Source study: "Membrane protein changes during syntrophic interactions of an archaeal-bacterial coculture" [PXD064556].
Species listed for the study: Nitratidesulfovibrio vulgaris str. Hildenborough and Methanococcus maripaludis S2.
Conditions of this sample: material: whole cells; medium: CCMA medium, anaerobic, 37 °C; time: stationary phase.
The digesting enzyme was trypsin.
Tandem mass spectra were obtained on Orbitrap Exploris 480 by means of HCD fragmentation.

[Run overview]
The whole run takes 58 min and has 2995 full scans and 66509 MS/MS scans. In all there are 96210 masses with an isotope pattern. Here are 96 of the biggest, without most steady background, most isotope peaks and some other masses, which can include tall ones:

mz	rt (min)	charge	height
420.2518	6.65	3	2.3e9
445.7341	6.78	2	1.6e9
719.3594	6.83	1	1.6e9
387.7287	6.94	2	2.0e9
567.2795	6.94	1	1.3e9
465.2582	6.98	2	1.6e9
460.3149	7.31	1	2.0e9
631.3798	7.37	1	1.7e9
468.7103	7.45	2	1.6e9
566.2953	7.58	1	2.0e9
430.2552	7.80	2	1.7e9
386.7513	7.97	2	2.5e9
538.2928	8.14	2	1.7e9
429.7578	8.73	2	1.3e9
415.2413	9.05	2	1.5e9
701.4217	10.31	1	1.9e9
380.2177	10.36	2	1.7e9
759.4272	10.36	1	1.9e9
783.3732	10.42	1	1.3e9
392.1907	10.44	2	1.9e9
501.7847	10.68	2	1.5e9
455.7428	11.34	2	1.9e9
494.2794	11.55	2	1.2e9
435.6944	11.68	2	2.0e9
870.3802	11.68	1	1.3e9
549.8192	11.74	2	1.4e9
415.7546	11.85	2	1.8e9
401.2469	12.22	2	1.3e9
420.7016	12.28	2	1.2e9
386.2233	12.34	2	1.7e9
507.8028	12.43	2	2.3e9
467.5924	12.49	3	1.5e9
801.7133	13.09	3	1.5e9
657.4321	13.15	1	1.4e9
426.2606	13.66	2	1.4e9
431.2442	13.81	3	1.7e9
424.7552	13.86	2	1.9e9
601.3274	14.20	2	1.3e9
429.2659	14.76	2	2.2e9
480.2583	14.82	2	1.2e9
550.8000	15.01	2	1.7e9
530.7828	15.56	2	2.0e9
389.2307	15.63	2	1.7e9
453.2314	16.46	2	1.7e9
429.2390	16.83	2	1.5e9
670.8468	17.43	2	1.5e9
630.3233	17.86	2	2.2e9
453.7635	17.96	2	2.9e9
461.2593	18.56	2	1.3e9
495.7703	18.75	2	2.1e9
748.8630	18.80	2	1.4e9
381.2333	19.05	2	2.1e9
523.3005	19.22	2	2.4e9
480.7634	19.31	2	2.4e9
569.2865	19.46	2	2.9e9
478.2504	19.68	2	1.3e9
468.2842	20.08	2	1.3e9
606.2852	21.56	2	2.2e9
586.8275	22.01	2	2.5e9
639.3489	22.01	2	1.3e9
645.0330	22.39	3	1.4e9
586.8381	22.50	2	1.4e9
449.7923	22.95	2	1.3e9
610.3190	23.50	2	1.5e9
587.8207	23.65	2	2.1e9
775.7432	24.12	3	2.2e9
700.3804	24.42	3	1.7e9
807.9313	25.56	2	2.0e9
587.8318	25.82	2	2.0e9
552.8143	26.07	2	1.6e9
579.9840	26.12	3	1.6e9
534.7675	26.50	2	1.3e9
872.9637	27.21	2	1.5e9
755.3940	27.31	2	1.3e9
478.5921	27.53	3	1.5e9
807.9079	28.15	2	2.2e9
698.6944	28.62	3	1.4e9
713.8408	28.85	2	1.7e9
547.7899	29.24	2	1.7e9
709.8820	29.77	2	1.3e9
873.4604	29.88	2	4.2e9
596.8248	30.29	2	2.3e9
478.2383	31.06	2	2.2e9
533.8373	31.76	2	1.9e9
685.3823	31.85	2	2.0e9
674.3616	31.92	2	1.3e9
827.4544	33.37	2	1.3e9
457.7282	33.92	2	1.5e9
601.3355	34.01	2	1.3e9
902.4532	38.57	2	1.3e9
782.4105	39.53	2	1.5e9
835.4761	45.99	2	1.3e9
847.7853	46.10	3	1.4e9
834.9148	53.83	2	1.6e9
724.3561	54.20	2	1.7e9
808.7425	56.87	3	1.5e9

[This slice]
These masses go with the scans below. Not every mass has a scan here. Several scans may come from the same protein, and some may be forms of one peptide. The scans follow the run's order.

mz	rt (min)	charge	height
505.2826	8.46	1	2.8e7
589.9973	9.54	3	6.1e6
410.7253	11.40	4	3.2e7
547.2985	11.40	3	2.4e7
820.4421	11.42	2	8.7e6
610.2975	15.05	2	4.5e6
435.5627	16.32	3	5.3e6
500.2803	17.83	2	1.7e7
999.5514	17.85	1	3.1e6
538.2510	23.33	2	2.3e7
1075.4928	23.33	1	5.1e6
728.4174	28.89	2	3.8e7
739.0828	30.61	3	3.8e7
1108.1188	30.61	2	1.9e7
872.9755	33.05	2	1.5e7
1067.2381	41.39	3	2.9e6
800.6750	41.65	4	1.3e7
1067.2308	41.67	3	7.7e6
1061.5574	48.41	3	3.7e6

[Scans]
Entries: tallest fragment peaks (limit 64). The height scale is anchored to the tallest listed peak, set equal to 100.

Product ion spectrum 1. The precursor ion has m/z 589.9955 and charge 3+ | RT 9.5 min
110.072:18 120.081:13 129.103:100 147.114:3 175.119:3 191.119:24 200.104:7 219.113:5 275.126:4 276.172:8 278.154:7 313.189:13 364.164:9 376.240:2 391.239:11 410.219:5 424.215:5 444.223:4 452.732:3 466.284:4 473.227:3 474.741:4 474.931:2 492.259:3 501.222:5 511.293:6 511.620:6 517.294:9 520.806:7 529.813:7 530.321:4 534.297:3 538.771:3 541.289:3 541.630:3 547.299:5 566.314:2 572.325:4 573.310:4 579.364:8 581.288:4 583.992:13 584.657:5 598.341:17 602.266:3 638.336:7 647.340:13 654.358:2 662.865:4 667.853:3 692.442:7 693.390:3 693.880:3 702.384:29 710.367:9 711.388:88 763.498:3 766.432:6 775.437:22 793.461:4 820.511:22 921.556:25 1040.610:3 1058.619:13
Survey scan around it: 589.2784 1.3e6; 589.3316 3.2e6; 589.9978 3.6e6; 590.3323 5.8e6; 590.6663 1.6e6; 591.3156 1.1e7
Fragment ions: 110.072 is imm. H, 120.081 is imm. F, 129.103 is y(1)-H2O, 147.114 is y(1), 191.119 is a(2), 219.113 is b(2), 275.126 is int(HH), 276.172 is int(FK), 278.154 is b(5)-H2O^2, 364.164 is int(PEH), 424.215 is b(7)^2, 466.284 is y(3), 474.741 is b(8)^2, 492.259 is int(KPEH), 501.222 is int(PEHH), 517.294 is y(13)^3, 520.806 is y(9)-H2O^2, 529.813 is y(9)^2, 538.771 is b(10)^2, 566.314 is y(14)^3, 573.310 is b(5), 579.364 is y(4), 583.992 is parent-H2O^3, 598.341 is y(10)^2, 654.358 is y(11)-NH3^2, 662.865 is y(11)^2, 692.442 is y(5), 702.384 is y(12)-H2O^2, 710.367 is b(6), 711.388 is y(12)^2, 763.498 is y(6), 766.432 is y(13)-H2O^2, 775.437 is y(13)^2, 820.511 is y(7), 921.556 is y(8), 1040.610 is y(9)-H2O, 1058.619 is y(9)
Putative peptide: AFKPEHHTGAIIYRK
Match confidence: 99%
From: protein-glutamate O-methyltransferase (cheR-2, Q72AC1, Nitratidesulfovibrio vulgaris)

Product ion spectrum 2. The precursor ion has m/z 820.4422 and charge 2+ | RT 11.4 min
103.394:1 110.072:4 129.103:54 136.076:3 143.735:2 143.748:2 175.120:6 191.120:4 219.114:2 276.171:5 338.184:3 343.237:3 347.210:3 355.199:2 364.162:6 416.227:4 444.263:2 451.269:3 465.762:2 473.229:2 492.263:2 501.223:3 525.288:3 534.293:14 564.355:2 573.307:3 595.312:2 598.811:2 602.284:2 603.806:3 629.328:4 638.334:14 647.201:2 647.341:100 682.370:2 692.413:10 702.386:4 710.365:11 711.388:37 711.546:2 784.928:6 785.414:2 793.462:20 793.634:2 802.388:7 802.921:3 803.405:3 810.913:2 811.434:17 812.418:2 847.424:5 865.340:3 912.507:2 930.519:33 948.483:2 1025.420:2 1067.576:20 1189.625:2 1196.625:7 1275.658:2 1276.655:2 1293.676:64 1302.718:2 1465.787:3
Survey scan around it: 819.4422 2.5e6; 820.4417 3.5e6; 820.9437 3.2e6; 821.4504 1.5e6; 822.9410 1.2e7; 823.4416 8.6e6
Compared with scan 1, this peptide measures about 128.09 Da lighter. Recurring here: scan 1's b(2), b(5) and b(6). Moved by the same mass: scan 1's y(3) to 338.184 (y(2) here), y(4) to 451.269 (y(3) here), y(5) to 564.355 (y(4) here), y(7) to 692.413 (y(6) here), y(8) to 793.462 (y(7) here).
Fragment ions: 110.072 is imm. H, 136.076 is imm. Y, 175.120 is y(1), 191.120 is a(2), 219.114 is b(2), 276.171 is int(FK), 338.184 is y(2), 347.210 is b(3), 355.199 is int(KPE), 364.162 is int(PEH), 444.263 is b(4), 451.269 is y(3), 465.762 is y(8)^2, 492.263 is int(KPEH), 501.223 is int(PEHH), 525.288 is y(9)-H2O^2, 534.293 is y(9)^2, 564.355 is y(4), 573.307 is b(5), 595.312 is b(11)^2, 598.811 is y(10)^2, 638.334 is y(11)-H2O^2, 647.341 is y(11)^2, 682.370 is a(6), 692.413 is y(6), 702.386 is y(12)-H2O^2, 710.365 is b(6), 711.388 is y(12)^2, 784.928 is y(13)^2, 793.462 is y(7), 811.434 is parent-H2O^2, 847.424 is b(7), 912.507 is y(8)-H2O, 930.519 is y(8), 948.483 is b(8), 1067.576 is y(9), 1189.625 is b(11), 1196.625 is y(10), 1275.658 is y(11)-H2O, 1276.655 is y(11)-NH3, 1293.676 is y(11), 1302.718 is b(12)
Putative peptide: AFKPEHHTGAIIYR
Match confidence: 99%
From: protein-glutamate O-methyltransferase (cheR-2, Q72AC1, Nitratidesulfovibrio vulgaris)

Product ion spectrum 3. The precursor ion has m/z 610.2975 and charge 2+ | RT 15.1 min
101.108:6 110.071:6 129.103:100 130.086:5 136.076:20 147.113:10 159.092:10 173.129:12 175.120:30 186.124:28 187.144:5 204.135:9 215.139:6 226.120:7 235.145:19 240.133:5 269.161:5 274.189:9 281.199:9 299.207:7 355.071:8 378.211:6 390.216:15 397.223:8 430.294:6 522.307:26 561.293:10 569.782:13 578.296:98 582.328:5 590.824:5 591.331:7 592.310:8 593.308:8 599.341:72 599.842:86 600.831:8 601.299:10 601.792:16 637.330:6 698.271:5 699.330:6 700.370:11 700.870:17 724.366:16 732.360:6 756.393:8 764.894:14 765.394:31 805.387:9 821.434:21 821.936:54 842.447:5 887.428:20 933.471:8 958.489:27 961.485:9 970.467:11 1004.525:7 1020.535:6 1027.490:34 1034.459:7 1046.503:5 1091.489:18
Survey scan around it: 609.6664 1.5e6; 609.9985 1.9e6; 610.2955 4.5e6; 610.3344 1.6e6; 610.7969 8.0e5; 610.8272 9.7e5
Fragment ions: 101.108 is a(1), 136.076 is imm. Y, 175.120 is y(1), 186.124 is b(2), 269.161 is b(3)-CH4SO, 522.307 is y(4), 578.296 is parent-CH4SO^2, 637.330 is y(5), 724.366 is y(6), 887.428 is y(7), 970.467 is y(8)-CH4SO, 1027.490 is y(9)-CH4SO, 1034.459 is y(8), 1091.489 is y(9)
Putative peptide: KGM[Oxidation]YSDYALR
Match confidence: 99%
From: protein-glutamate O-methyltransferase (cheR-2, Q72AC1, Nitratidesulfovibrio vulgaris)

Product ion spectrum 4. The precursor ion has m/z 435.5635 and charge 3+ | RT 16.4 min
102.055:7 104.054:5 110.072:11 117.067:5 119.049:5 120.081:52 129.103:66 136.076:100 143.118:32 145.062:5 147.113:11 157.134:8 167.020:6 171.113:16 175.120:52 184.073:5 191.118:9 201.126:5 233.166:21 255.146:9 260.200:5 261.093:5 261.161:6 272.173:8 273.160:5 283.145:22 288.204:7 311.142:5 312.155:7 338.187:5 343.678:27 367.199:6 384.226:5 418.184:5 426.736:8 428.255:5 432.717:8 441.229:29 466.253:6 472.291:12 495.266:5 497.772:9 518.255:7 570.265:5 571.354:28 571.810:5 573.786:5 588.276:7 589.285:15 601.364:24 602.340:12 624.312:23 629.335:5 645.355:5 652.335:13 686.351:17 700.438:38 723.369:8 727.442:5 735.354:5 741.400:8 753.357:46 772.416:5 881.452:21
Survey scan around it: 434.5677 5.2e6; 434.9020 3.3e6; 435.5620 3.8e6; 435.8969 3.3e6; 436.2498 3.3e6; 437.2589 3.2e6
Fragment ions: 102.055 is imm. E, 120.081 is imm. F, 136.076 is imm. Y, 175.120 is y(1), 233.166 is int(FI-CO), 261.161 is int(FI), 283.145 is a(2), 311.142 is b(2), 338.187 is y(2), 428.255 is int(IKEG), 432.717 is y(7)-NH3^2, 441.229 is y(7)^2, 497.772 is y(8)^2, 624.312 is y(5), 753.357 is y(6), 881.452 is y(7)
Putative peptide: YFIKEGTQYR
Match confidence: 99%
From: protein-glutamate O-methyltransferase (cheR-2, Q72AC1, Nitratidesulfovibrio vulgaris)

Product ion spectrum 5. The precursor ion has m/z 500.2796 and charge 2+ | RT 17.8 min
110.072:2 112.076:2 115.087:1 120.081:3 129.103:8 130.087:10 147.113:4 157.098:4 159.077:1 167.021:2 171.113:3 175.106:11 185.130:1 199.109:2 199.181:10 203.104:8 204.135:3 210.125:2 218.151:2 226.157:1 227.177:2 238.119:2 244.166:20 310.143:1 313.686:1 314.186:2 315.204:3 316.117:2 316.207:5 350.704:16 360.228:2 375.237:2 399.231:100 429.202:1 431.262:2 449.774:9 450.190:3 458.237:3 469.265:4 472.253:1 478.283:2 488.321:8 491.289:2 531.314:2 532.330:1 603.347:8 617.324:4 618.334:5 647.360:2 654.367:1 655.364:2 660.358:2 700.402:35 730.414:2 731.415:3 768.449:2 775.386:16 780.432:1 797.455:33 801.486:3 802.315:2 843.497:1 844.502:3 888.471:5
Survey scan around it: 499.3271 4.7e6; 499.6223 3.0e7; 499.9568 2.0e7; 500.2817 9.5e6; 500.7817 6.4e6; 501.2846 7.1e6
Fragment ions: 171.113 is int(TP-CO), 175.106 is a(2), 199.109 is int(TP), 199.181 is int(II-CO), 203.104 is b(2), 227.177 is int(II), 310.143 is int(PPD), 350.704 is y(6)^2, 375.237 is y(3), 399.231 is y(7)^2, 488.321 is y(4), 603.347 is y(5), 700.402 is y(6), 780.432 is y(7)-NH3, 797.455 is y(7)
Putative peptide: TTPPDIISR
Match confidence: 99%
From: protein-glutamate O-methyltransferase (cheR-2, Q72AC1, Nitratidesulfovibrio vulgaris)

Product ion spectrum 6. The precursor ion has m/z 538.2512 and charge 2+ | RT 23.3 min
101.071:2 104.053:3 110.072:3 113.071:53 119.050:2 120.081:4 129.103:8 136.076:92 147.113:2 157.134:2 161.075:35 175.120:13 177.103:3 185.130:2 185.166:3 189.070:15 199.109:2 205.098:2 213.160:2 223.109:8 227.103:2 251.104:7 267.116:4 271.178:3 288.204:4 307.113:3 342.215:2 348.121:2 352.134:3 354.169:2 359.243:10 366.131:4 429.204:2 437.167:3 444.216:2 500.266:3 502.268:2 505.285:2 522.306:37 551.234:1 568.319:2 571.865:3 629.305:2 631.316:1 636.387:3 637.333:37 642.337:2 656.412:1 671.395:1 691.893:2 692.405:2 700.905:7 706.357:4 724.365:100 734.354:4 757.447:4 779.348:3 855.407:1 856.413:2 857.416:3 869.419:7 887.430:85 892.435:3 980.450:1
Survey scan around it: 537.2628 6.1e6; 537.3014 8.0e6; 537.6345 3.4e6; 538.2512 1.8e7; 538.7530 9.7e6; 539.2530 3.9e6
Relative to scan 3, this peptide measures about 144.09 Da lighter. The peaks in common include scan 3's y(1), y(4), y(5), y(6) and y(7).
Fragment ions: 104.053 is imm. M, 136.076 is imm. Y, 157.134 is int(AL-CO), 161.075 is a(2), 175.120 is y(1), 185.130 is int(AL), 189.070 is b(2), 223.109 is int(YS-CO), 251.104 is int(YS), 271.178 is y(2)-NH3, 288.204 is y(2), 342.215 is y(3)-NH3, 348.121 is int(YSD-H2O), 352.134 is b(3), 359.243 is y(3), 366.131 is int(YSD), 437.167 is int(SDYA), 444.216 is y(7)^2, 505.285 is y(4)-NH3, 522.306 is y(4), 637.333 is y(5), 706.357 is y(6)-H2O, 724.365 is y(6), 869.419 is y(7)-H2O, 887.430 is y(7)
Putative peptide: GMYSDYALR
Match confidence: 99%
From: protein-glutamate O-methyltransferase (cheR-2, Q72AC1, Nitratidesulfovibrio vulgaris)

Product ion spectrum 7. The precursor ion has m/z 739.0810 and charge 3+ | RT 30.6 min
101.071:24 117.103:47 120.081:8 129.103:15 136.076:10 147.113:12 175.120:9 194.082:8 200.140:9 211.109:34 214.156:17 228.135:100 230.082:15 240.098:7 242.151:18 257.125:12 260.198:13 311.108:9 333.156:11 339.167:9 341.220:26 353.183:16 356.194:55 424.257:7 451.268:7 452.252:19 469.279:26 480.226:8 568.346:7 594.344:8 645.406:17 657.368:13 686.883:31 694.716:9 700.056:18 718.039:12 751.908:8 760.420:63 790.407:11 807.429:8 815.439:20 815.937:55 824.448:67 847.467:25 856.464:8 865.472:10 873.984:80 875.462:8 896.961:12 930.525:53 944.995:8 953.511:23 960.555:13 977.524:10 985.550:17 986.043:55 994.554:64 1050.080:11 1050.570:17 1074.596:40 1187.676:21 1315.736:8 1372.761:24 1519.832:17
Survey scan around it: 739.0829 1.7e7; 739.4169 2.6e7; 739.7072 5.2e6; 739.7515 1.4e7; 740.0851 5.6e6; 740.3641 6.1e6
Fragment ions: 101.071 is imm. Q, 120.081 is imm. F, 129.103 is y(1)-H2O, 147.113 is y(1), 200.140 is a(2), 211.109 is b(2)-NH3, 214.156 is int(QL-CO), 228.135 is b(2), 242.151 is int(QL), 257.125 is int(QQ), 260.198 is y(2), 333.156 is int(QFG), 339.167 is b(3)-NH3, 341.220 is int(QLV), 356.194 is b(3), 451.268 is b(4)-H2O, 452.252 is b(4)-NH3, 469.279 is b(4), 568.346 is b(5), 594.344 is y(10)^2, 645.406 is y(5), 686.883 is y(12)^2, 751.908 is y(13)-NH3^2, 815.439 is y(14)-H2O^2, 815.937 is y(14)-NH3^2, 824.448 is y(14)^2, 847.467 is y(7), 865.472 is y(15)-NH3^2, 873.984 is y(15)^2, 930.525 is y(16)^2, 960.555 is y(8), 985.550 is y(17)-H2O^2, 986.043 is y(17)-NH3^2, 994.554 is y(17)^2, 1050.080 is y(18)-NH3^2, 1074.596 is y(9), 1187.676 is y(10), 1315.736 is y(11), 1372.761 is y(12), 1519.832 is y(13)
Putative peptide: VQQLVQFGQINLSDRTQLK
Match confidence: 99%
From: protein-glutamate O-methyltransferase (cheR-2, Q72AC1, Nitratidesulfovibrio vulgaris)

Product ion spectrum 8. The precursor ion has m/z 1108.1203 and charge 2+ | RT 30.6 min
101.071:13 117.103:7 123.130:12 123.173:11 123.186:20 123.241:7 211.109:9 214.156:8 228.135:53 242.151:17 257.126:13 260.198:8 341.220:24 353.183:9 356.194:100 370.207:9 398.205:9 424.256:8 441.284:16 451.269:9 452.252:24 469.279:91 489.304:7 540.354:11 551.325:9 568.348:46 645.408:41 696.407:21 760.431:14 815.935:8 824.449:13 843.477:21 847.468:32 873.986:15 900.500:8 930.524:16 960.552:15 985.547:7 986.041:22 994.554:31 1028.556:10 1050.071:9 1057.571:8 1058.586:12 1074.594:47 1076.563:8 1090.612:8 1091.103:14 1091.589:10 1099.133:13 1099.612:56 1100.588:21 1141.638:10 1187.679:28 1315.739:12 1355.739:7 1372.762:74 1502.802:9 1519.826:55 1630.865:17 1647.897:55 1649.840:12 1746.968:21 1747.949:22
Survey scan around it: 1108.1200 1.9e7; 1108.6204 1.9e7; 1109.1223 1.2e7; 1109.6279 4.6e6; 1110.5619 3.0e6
Same neutral mass as scan 7, in a different charge state and at about the same time. The peaks in common include that scan's y(10), y(11), y(12), y(13), y(14)^2, y(15)^2, y(16)^2 and y(17)^2.
Fragment ions: 101.071 is imm. Q, 211.109 is b(2)-NH3, 214.156 is int(QL-CO), 228.135 is b(2), 242.151 is int(QL), 257.126 is int(QQ), 260.198 is y(2), 341.220 is int(QLV), 356.194 is b(3), 441.284 is a(4), 451.269 is b(4)-H2O, 452.252 is b(4)-NH3, 469.279 is b(4), 489.304 is y(4), 540.354 is a(5), 551.325 is b(5)-NH3, 568.348 is b(5), 645.408 is y(5), 696.407 is b(6), 760.431 is y(6), 815.935 is y(14)-NH3^2, 824.449 is y(14)^2, 843.477 is b(7), 847.468 is y(7), 873.986 is y(15)^2, 900.500 is b(8), 930.524 is y(16)^2, 960.552 is y(8), 985.547 is y(17)-H2O^2, 986.041 is y(17)-NH3^2, 994.554 is y(17)^2, 1028.556 is b(9), 1050.071 is y(18)-NH3^2, 1057.571 is y(9)-NH3, 1058.586 is y(18)^2, 1074.594 is y(9), 1099.612 is parent-NH3^2, 1141.638 is b(10), 1187.679 is y(10), 1315.739 is y(11), 1355.739 is y(12)-NH3, 1372.762 is y(12), 1502.802 is y(13)-NH3, 1519.826 is y(13), 1630.865 is y(14)-NH3, 1647.897 is y(14), 1746.968 is y(15)
Putative peptide: VQQLVQFGQINLSDRTQLK
Match confidence: 99%
From: protein-glutamate O-methyltransferase (cheR-2, Q72AC1, Nitratidesulfovibrio vulgaris)

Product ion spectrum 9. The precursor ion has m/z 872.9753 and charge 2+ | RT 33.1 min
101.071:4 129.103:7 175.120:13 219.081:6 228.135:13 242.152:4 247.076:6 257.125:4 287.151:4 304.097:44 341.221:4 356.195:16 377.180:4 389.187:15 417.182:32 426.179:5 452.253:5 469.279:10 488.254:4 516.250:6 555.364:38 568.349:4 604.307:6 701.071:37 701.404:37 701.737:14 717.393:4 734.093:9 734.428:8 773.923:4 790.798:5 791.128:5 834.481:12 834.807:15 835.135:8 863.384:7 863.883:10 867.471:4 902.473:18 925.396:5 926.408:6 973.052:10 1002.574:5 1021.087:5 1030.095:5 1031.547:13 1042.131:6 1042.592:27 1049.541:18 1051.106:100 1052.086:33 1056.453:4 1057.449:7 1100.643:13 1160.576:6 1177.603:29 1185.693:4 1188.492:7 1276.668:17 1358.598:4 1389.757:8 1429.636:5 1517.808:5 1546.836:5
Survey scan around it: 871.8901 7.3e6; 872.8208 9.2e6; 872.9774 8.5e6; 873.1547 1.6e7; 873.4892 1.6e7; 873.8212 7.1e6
Against scan 7, this peptide measures about 470.29 Da lighter. Recurring here: scan 7's b(2), b(3), b(4) and b(5). Moved by the same mass: that scan's y(5) to 175.120 (y(1) here), y(7) to 377.180 (y(3) here), y(9) to 604.307 (y(5) here), y(10) to 717.393 (y(6) here), y(12) to 902.473 (y(8) here).
Fragment ions: 101.071 is imm. Q, 175.120 is y(1), 228.135 is b(2), 341.221 is int(QLV), 356.195 is b(3), 377.180 is y(3), 452.253 is b(4)-NH3, 469.279 is b(4), 568.349 is b(5), 604.307 is y(5), 717.393 is y(6), 902.473 is y(8), 1049.541 is y(9), 1160.576 is y(10)-NH3, 1177.603 is y(10), 1276.668 is y(11), 1389.757 is y(12), 1517.808 is y(13)
Putative peptide: VQQLVQFGQINLSDR
Match confidence: 99%
From: protein-glutamate O-methyltransferase (cheR-2, Q72AC1, Nitratidesulfovibrio vulgaris)
Likely interfering peptide: DMGLVPGAEVEVVGRAPLRDPVALR (3+, m/z 872.82): 247.076 is b(2), 304.097 is b(3), 417.182 is b(4), 516.250 is b(5), 555.364 is y(5)

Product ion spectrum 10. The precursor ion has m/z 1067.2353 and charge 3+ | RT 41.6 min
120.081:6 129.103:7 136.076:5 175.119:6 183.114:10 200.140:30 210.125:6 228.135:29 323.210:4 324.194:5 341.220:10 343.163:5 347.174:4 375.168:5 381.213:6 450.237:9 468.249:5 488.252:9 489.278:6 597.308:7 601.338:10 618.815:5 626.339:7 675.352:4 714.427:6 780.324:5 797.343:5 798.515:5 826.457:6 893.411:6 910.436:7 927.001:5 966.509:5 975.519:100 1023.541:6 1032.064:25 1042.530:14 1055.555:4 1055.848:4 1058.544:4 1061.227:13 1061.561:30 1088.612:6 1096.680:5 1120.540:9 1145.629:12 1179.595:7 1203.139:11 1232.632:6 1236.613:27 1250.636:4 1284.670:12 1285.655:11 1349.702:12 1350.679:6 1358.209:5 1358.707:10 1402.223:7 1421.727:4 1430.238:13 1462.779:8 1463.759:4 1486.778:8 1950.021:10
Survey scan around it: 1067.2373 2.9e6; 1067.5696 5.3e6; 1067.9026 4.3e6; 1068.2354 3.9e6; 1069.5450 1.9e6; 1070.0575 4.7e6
Fragment ions: 120.081 is imm. F, 136.076 is imm. Y, 175.119 is y(1), 200.140 is a(2), 210.125 is b(2)-H2O, 228.135 is b(2), 323.210 is b(3)-H2O, 324.194 is b(3)-NH3, 341.220 is b(3), 343.163 is int(DNL), 375.168 is int(PGGY), 381.213 is b(4)-NH3, 468.249 is b(5)-NH3, 488.252 is int(PGGYL), 489.278 is y(4), 601.338 is int(PGGYLL), 618.815 is y(11)^2, 626.339 is y(5), 675.352 is y(12)^2, 826.457 is y(7), 893.411 is b(8)-NH3, 910.436 is b(8), 927.001 is y(17)^2, 966.509 is y(18)-H2O^2, 975.519 is y(18)^2, 1023.541 is y(19)-NH3^2, 1032.064 is y(19)^2, 1042.530 is y(9), 1061.227 is parent-H2O^3, 1061.561 is parent-NH3^3, 1088.612 is y(20)^2, 1120.540 is b(10)-NH3, 1145.629 is y(21)^2, 1179.595 is y(10), 1203.139 is y(22)^2, 1232.632 is b(11)-H2O, 1236.613 is y(11), 1250.636 is b(11), 1284.670 is y(23)^2, 1349.702 is y(12), 1358.209 is y(24)^2, 1358.707 is y(24)^2+i, 1421.727 is y(26)-NH3^2, 1430.238 is y(26)^2, 1462.779 is y(13), 1486.778 is y(27)^2, 1950.021 is y(18)
Putative peptide: QVIGSFYDNLLPGGYLLIGHSESLHNISR
Match confidence: 99%
From: protein-glutamate O-methyltransferase (cheR-2, Q72AC1, Nitratidesulfovibrio vulgaris)

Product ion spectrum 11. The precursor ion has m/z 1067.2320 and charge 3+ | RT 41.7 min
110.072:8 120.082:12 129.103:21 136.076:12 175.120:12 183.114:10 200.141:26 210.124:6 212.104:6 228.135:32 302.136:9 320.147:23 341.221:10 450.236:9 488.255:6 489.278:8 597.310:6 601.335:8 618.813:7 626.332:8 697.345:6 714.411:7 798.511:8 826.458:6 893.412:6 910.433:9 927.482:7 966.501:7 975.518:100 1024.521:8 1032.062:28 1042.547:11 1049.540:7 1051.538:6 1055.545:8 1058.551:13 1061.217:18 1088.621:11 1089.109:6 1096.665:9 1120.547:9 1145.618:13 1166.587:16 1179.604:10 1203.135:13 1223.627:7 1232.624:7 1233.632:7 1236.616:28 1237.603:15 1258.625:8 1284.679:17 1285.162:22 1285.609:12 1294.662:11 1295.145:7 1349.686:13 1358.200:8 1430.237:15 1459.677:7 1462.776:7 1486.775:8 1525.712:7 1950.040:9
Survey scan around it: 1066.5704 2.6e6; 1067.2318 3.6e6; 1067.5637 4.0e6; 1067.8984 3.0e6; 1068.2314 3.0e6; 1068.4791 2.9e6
The same precursor as scan 10 and at about the same time. Shared peaks include that scan's y(19)^2, y(20)^2, y(21)^2, y(22)^2, y(23)^2, y(24)^2, y(26)^2 and y(27)^2.
Fragment ions: 110.072 is imm. H, 120.082 is imm. F, 136.076 is imm. Y, 175.120 is y(1), 200.141 is a(2), 210.124 is b(2)-H2O, 212.104 is int(PGG), 228.135 is b(2), 341.221 is b(3), 488.255 is int(PGGYL), 489.278 is y(4), 601.335 is int(PGGYLL), 618.813 is y(11)^2, 626.332 is y(5), 826.458 is y(7), 893.412 is b(8)-NH3, 910.433 is b(8), 966.501 is y(18)-H2O^2, 975.518 is y(18)^2, 1024.521 is y(9)-H2O, 1032.062 is y(19)^2, 1042.547 is y(9), 1061.217 is parent-H2O^3, 1088.621 is y(20)^2, 1120.547 is b(10)-NH3, 1145.618 is y(21)^2, 1179.604 is y(10), 1203.135 is y(22)^2, 1232.624 is b(11)-H2O, 1233.632 is b(11)-NH3, 1236.616 is y(11), 1284.679 is y(23)^2, 1349.686 is y(12), 1358.200 is y(24)^2, 1430.237 is y(26)^2, 1462.776 is y(13), 1486.775 is y(27)^2, 1950.040 is y(18)
Putative peptide: QVIGSFYDNLLPGGYLLIGHSESLHNISR
Match confidence: 99%
From: protein-glutamate O-methyltransferase (cheR-2, Q72AC1, Nitratidesulfovibrio vulgaris)

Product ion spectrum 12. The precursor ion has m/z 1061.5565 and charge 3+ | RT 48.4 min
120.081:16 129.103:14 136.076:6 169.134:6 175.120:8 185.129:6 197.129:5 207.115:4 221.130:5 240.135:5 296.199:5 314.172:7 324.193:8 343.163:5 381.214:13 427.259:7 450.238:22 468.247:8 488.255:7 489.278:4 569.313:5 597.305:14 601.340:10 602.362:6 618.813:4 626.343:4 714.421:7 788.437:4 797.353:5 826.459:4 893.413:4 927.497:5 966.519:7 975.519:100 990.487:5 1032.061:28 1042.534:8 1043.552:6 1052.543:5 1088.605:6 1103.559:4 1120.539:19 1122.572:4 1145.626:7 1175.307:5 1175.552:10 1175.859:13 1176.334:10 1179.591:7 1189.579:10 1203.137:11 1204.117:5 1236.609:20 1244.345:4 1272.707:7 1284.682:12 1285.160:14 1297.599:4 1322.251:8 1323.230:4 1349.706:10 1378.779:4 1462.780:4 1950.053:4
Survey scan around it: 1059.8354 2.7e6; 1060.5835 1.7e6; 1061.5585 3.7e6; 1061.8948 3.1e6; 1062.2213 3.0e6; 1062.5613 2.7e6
Relative to scan 11, this peptide measures about 17.03 Da lighter. The peaks in common include scan 11's y(13), y(18), y(18)^2, y(19)^2, y(20)^2, y(21)^2, y(22)^2 and y(23)^2. Shifted by that mass: scan 11's b(3) to 324.193, b(8) to 893.413.
Fragment ions: 120.081 is imm. F, 136.076 is imm. Y, 175.120 is y(1), 296.199 is a(3), 324.193 is b(3), 343.163 is int(DNL), 381.214 is b(4), 450.238 is b(5)-H2O, 468.247 is b(5), 488.255 is int(PGGYL), 489.278 is y(4), 597.305 is b(6)-H2O, 601.340 is int(PGGYLL), 618.813 is y(11)^2, 626.343 is y(5), 788.437 is y(14)^2, 826.459 is y(7), 893.413 is b(8), 966.519 is y(18)-H2O^2, 975.519 is y(18)^2, 1032.061 is y(19)^2, 1042.534 is y(9), 1088.605 is y(20)^2, 1120.539 is b(10), 1145.626 is y(21)^2, 1179.591 is y(10), 1203.137 is y(22)^2, 1236.609 is y(11), 1284.682 is y(23)^2, 1349.706 is y(12), 1462.780 is y(13), 1950.053 is y(18)
Putative peptide: [Gln->pyro-Glu]-QVIGSFYDNLLPGGYLLIGHSESLHNISR
Match confidence: 99%
From: protein-glutamate O-methyltransferase (cheR-2, Q72AC1, Nitratidesulfovibrio vulgaris)

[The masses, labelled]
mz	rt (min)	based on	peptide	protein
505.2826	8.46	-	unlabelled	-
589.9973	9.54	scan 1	AFKPEHHTGAIIYRK	cheR-2
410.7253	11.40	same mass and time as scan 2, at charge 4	AFKPEHHTGAIIYR	cheR-2
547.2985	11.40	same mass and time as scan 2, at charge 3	AFKPEHHTGAIIYR	cheR-2
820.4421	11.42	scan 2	AFKPEHHTGAIIYR	cheR-2
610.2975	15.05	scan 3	KGM[Oxidation]YSDYALR	cheR-2
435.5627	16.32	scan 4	YFIKEGTQYR	cheR-2
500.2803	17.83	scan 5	TTPPDIISR	cheR-2
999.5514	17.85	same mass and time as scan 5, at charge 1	TTPPDIISR	cheR-2
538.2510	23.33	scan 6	GMYSDYALR	cheR-2
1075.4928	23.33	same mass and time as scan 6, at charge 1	GMYSDYALR	cheR-2
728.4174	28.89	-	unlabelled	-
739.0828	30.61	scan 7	VQQLVQFGQINLSDRTQLK	cheR-2
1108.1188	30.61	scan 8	VQQLVQFGQINLSDRTQLK	cheR-2
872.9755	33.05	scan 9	VQQLVQFGQINLSDR	cheR-2
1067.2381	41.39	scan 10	QVIGSFYDNLLPGGYLLIGHSESLHNISR	cheR-2
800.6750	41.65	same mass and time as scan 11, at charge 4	QVIGSFYDNLLPGGYLLIGHSESLHNISR	cheR-2
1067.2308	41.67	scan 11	QVIGSFYDNLLPGGYLLIGHSESLHNISR	cheR-2
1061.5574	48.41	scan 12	[Gln->pyro-Glu]-QVIGSFYDNLLPGGYLLIGHSESLHNISR	cheR-2

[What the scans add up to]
- Scans 1, 2, 3, 4, 5, 6, 7, 8, 9, 10, 11 and 12: 9 peptides of protein-glutamate O-methyltransferase (cheR-2, Q72AC1, Nitratidesulfovibrio vulgaris). These scans cover residues 172-200, 205-223 and 247-290 of its 292 residues.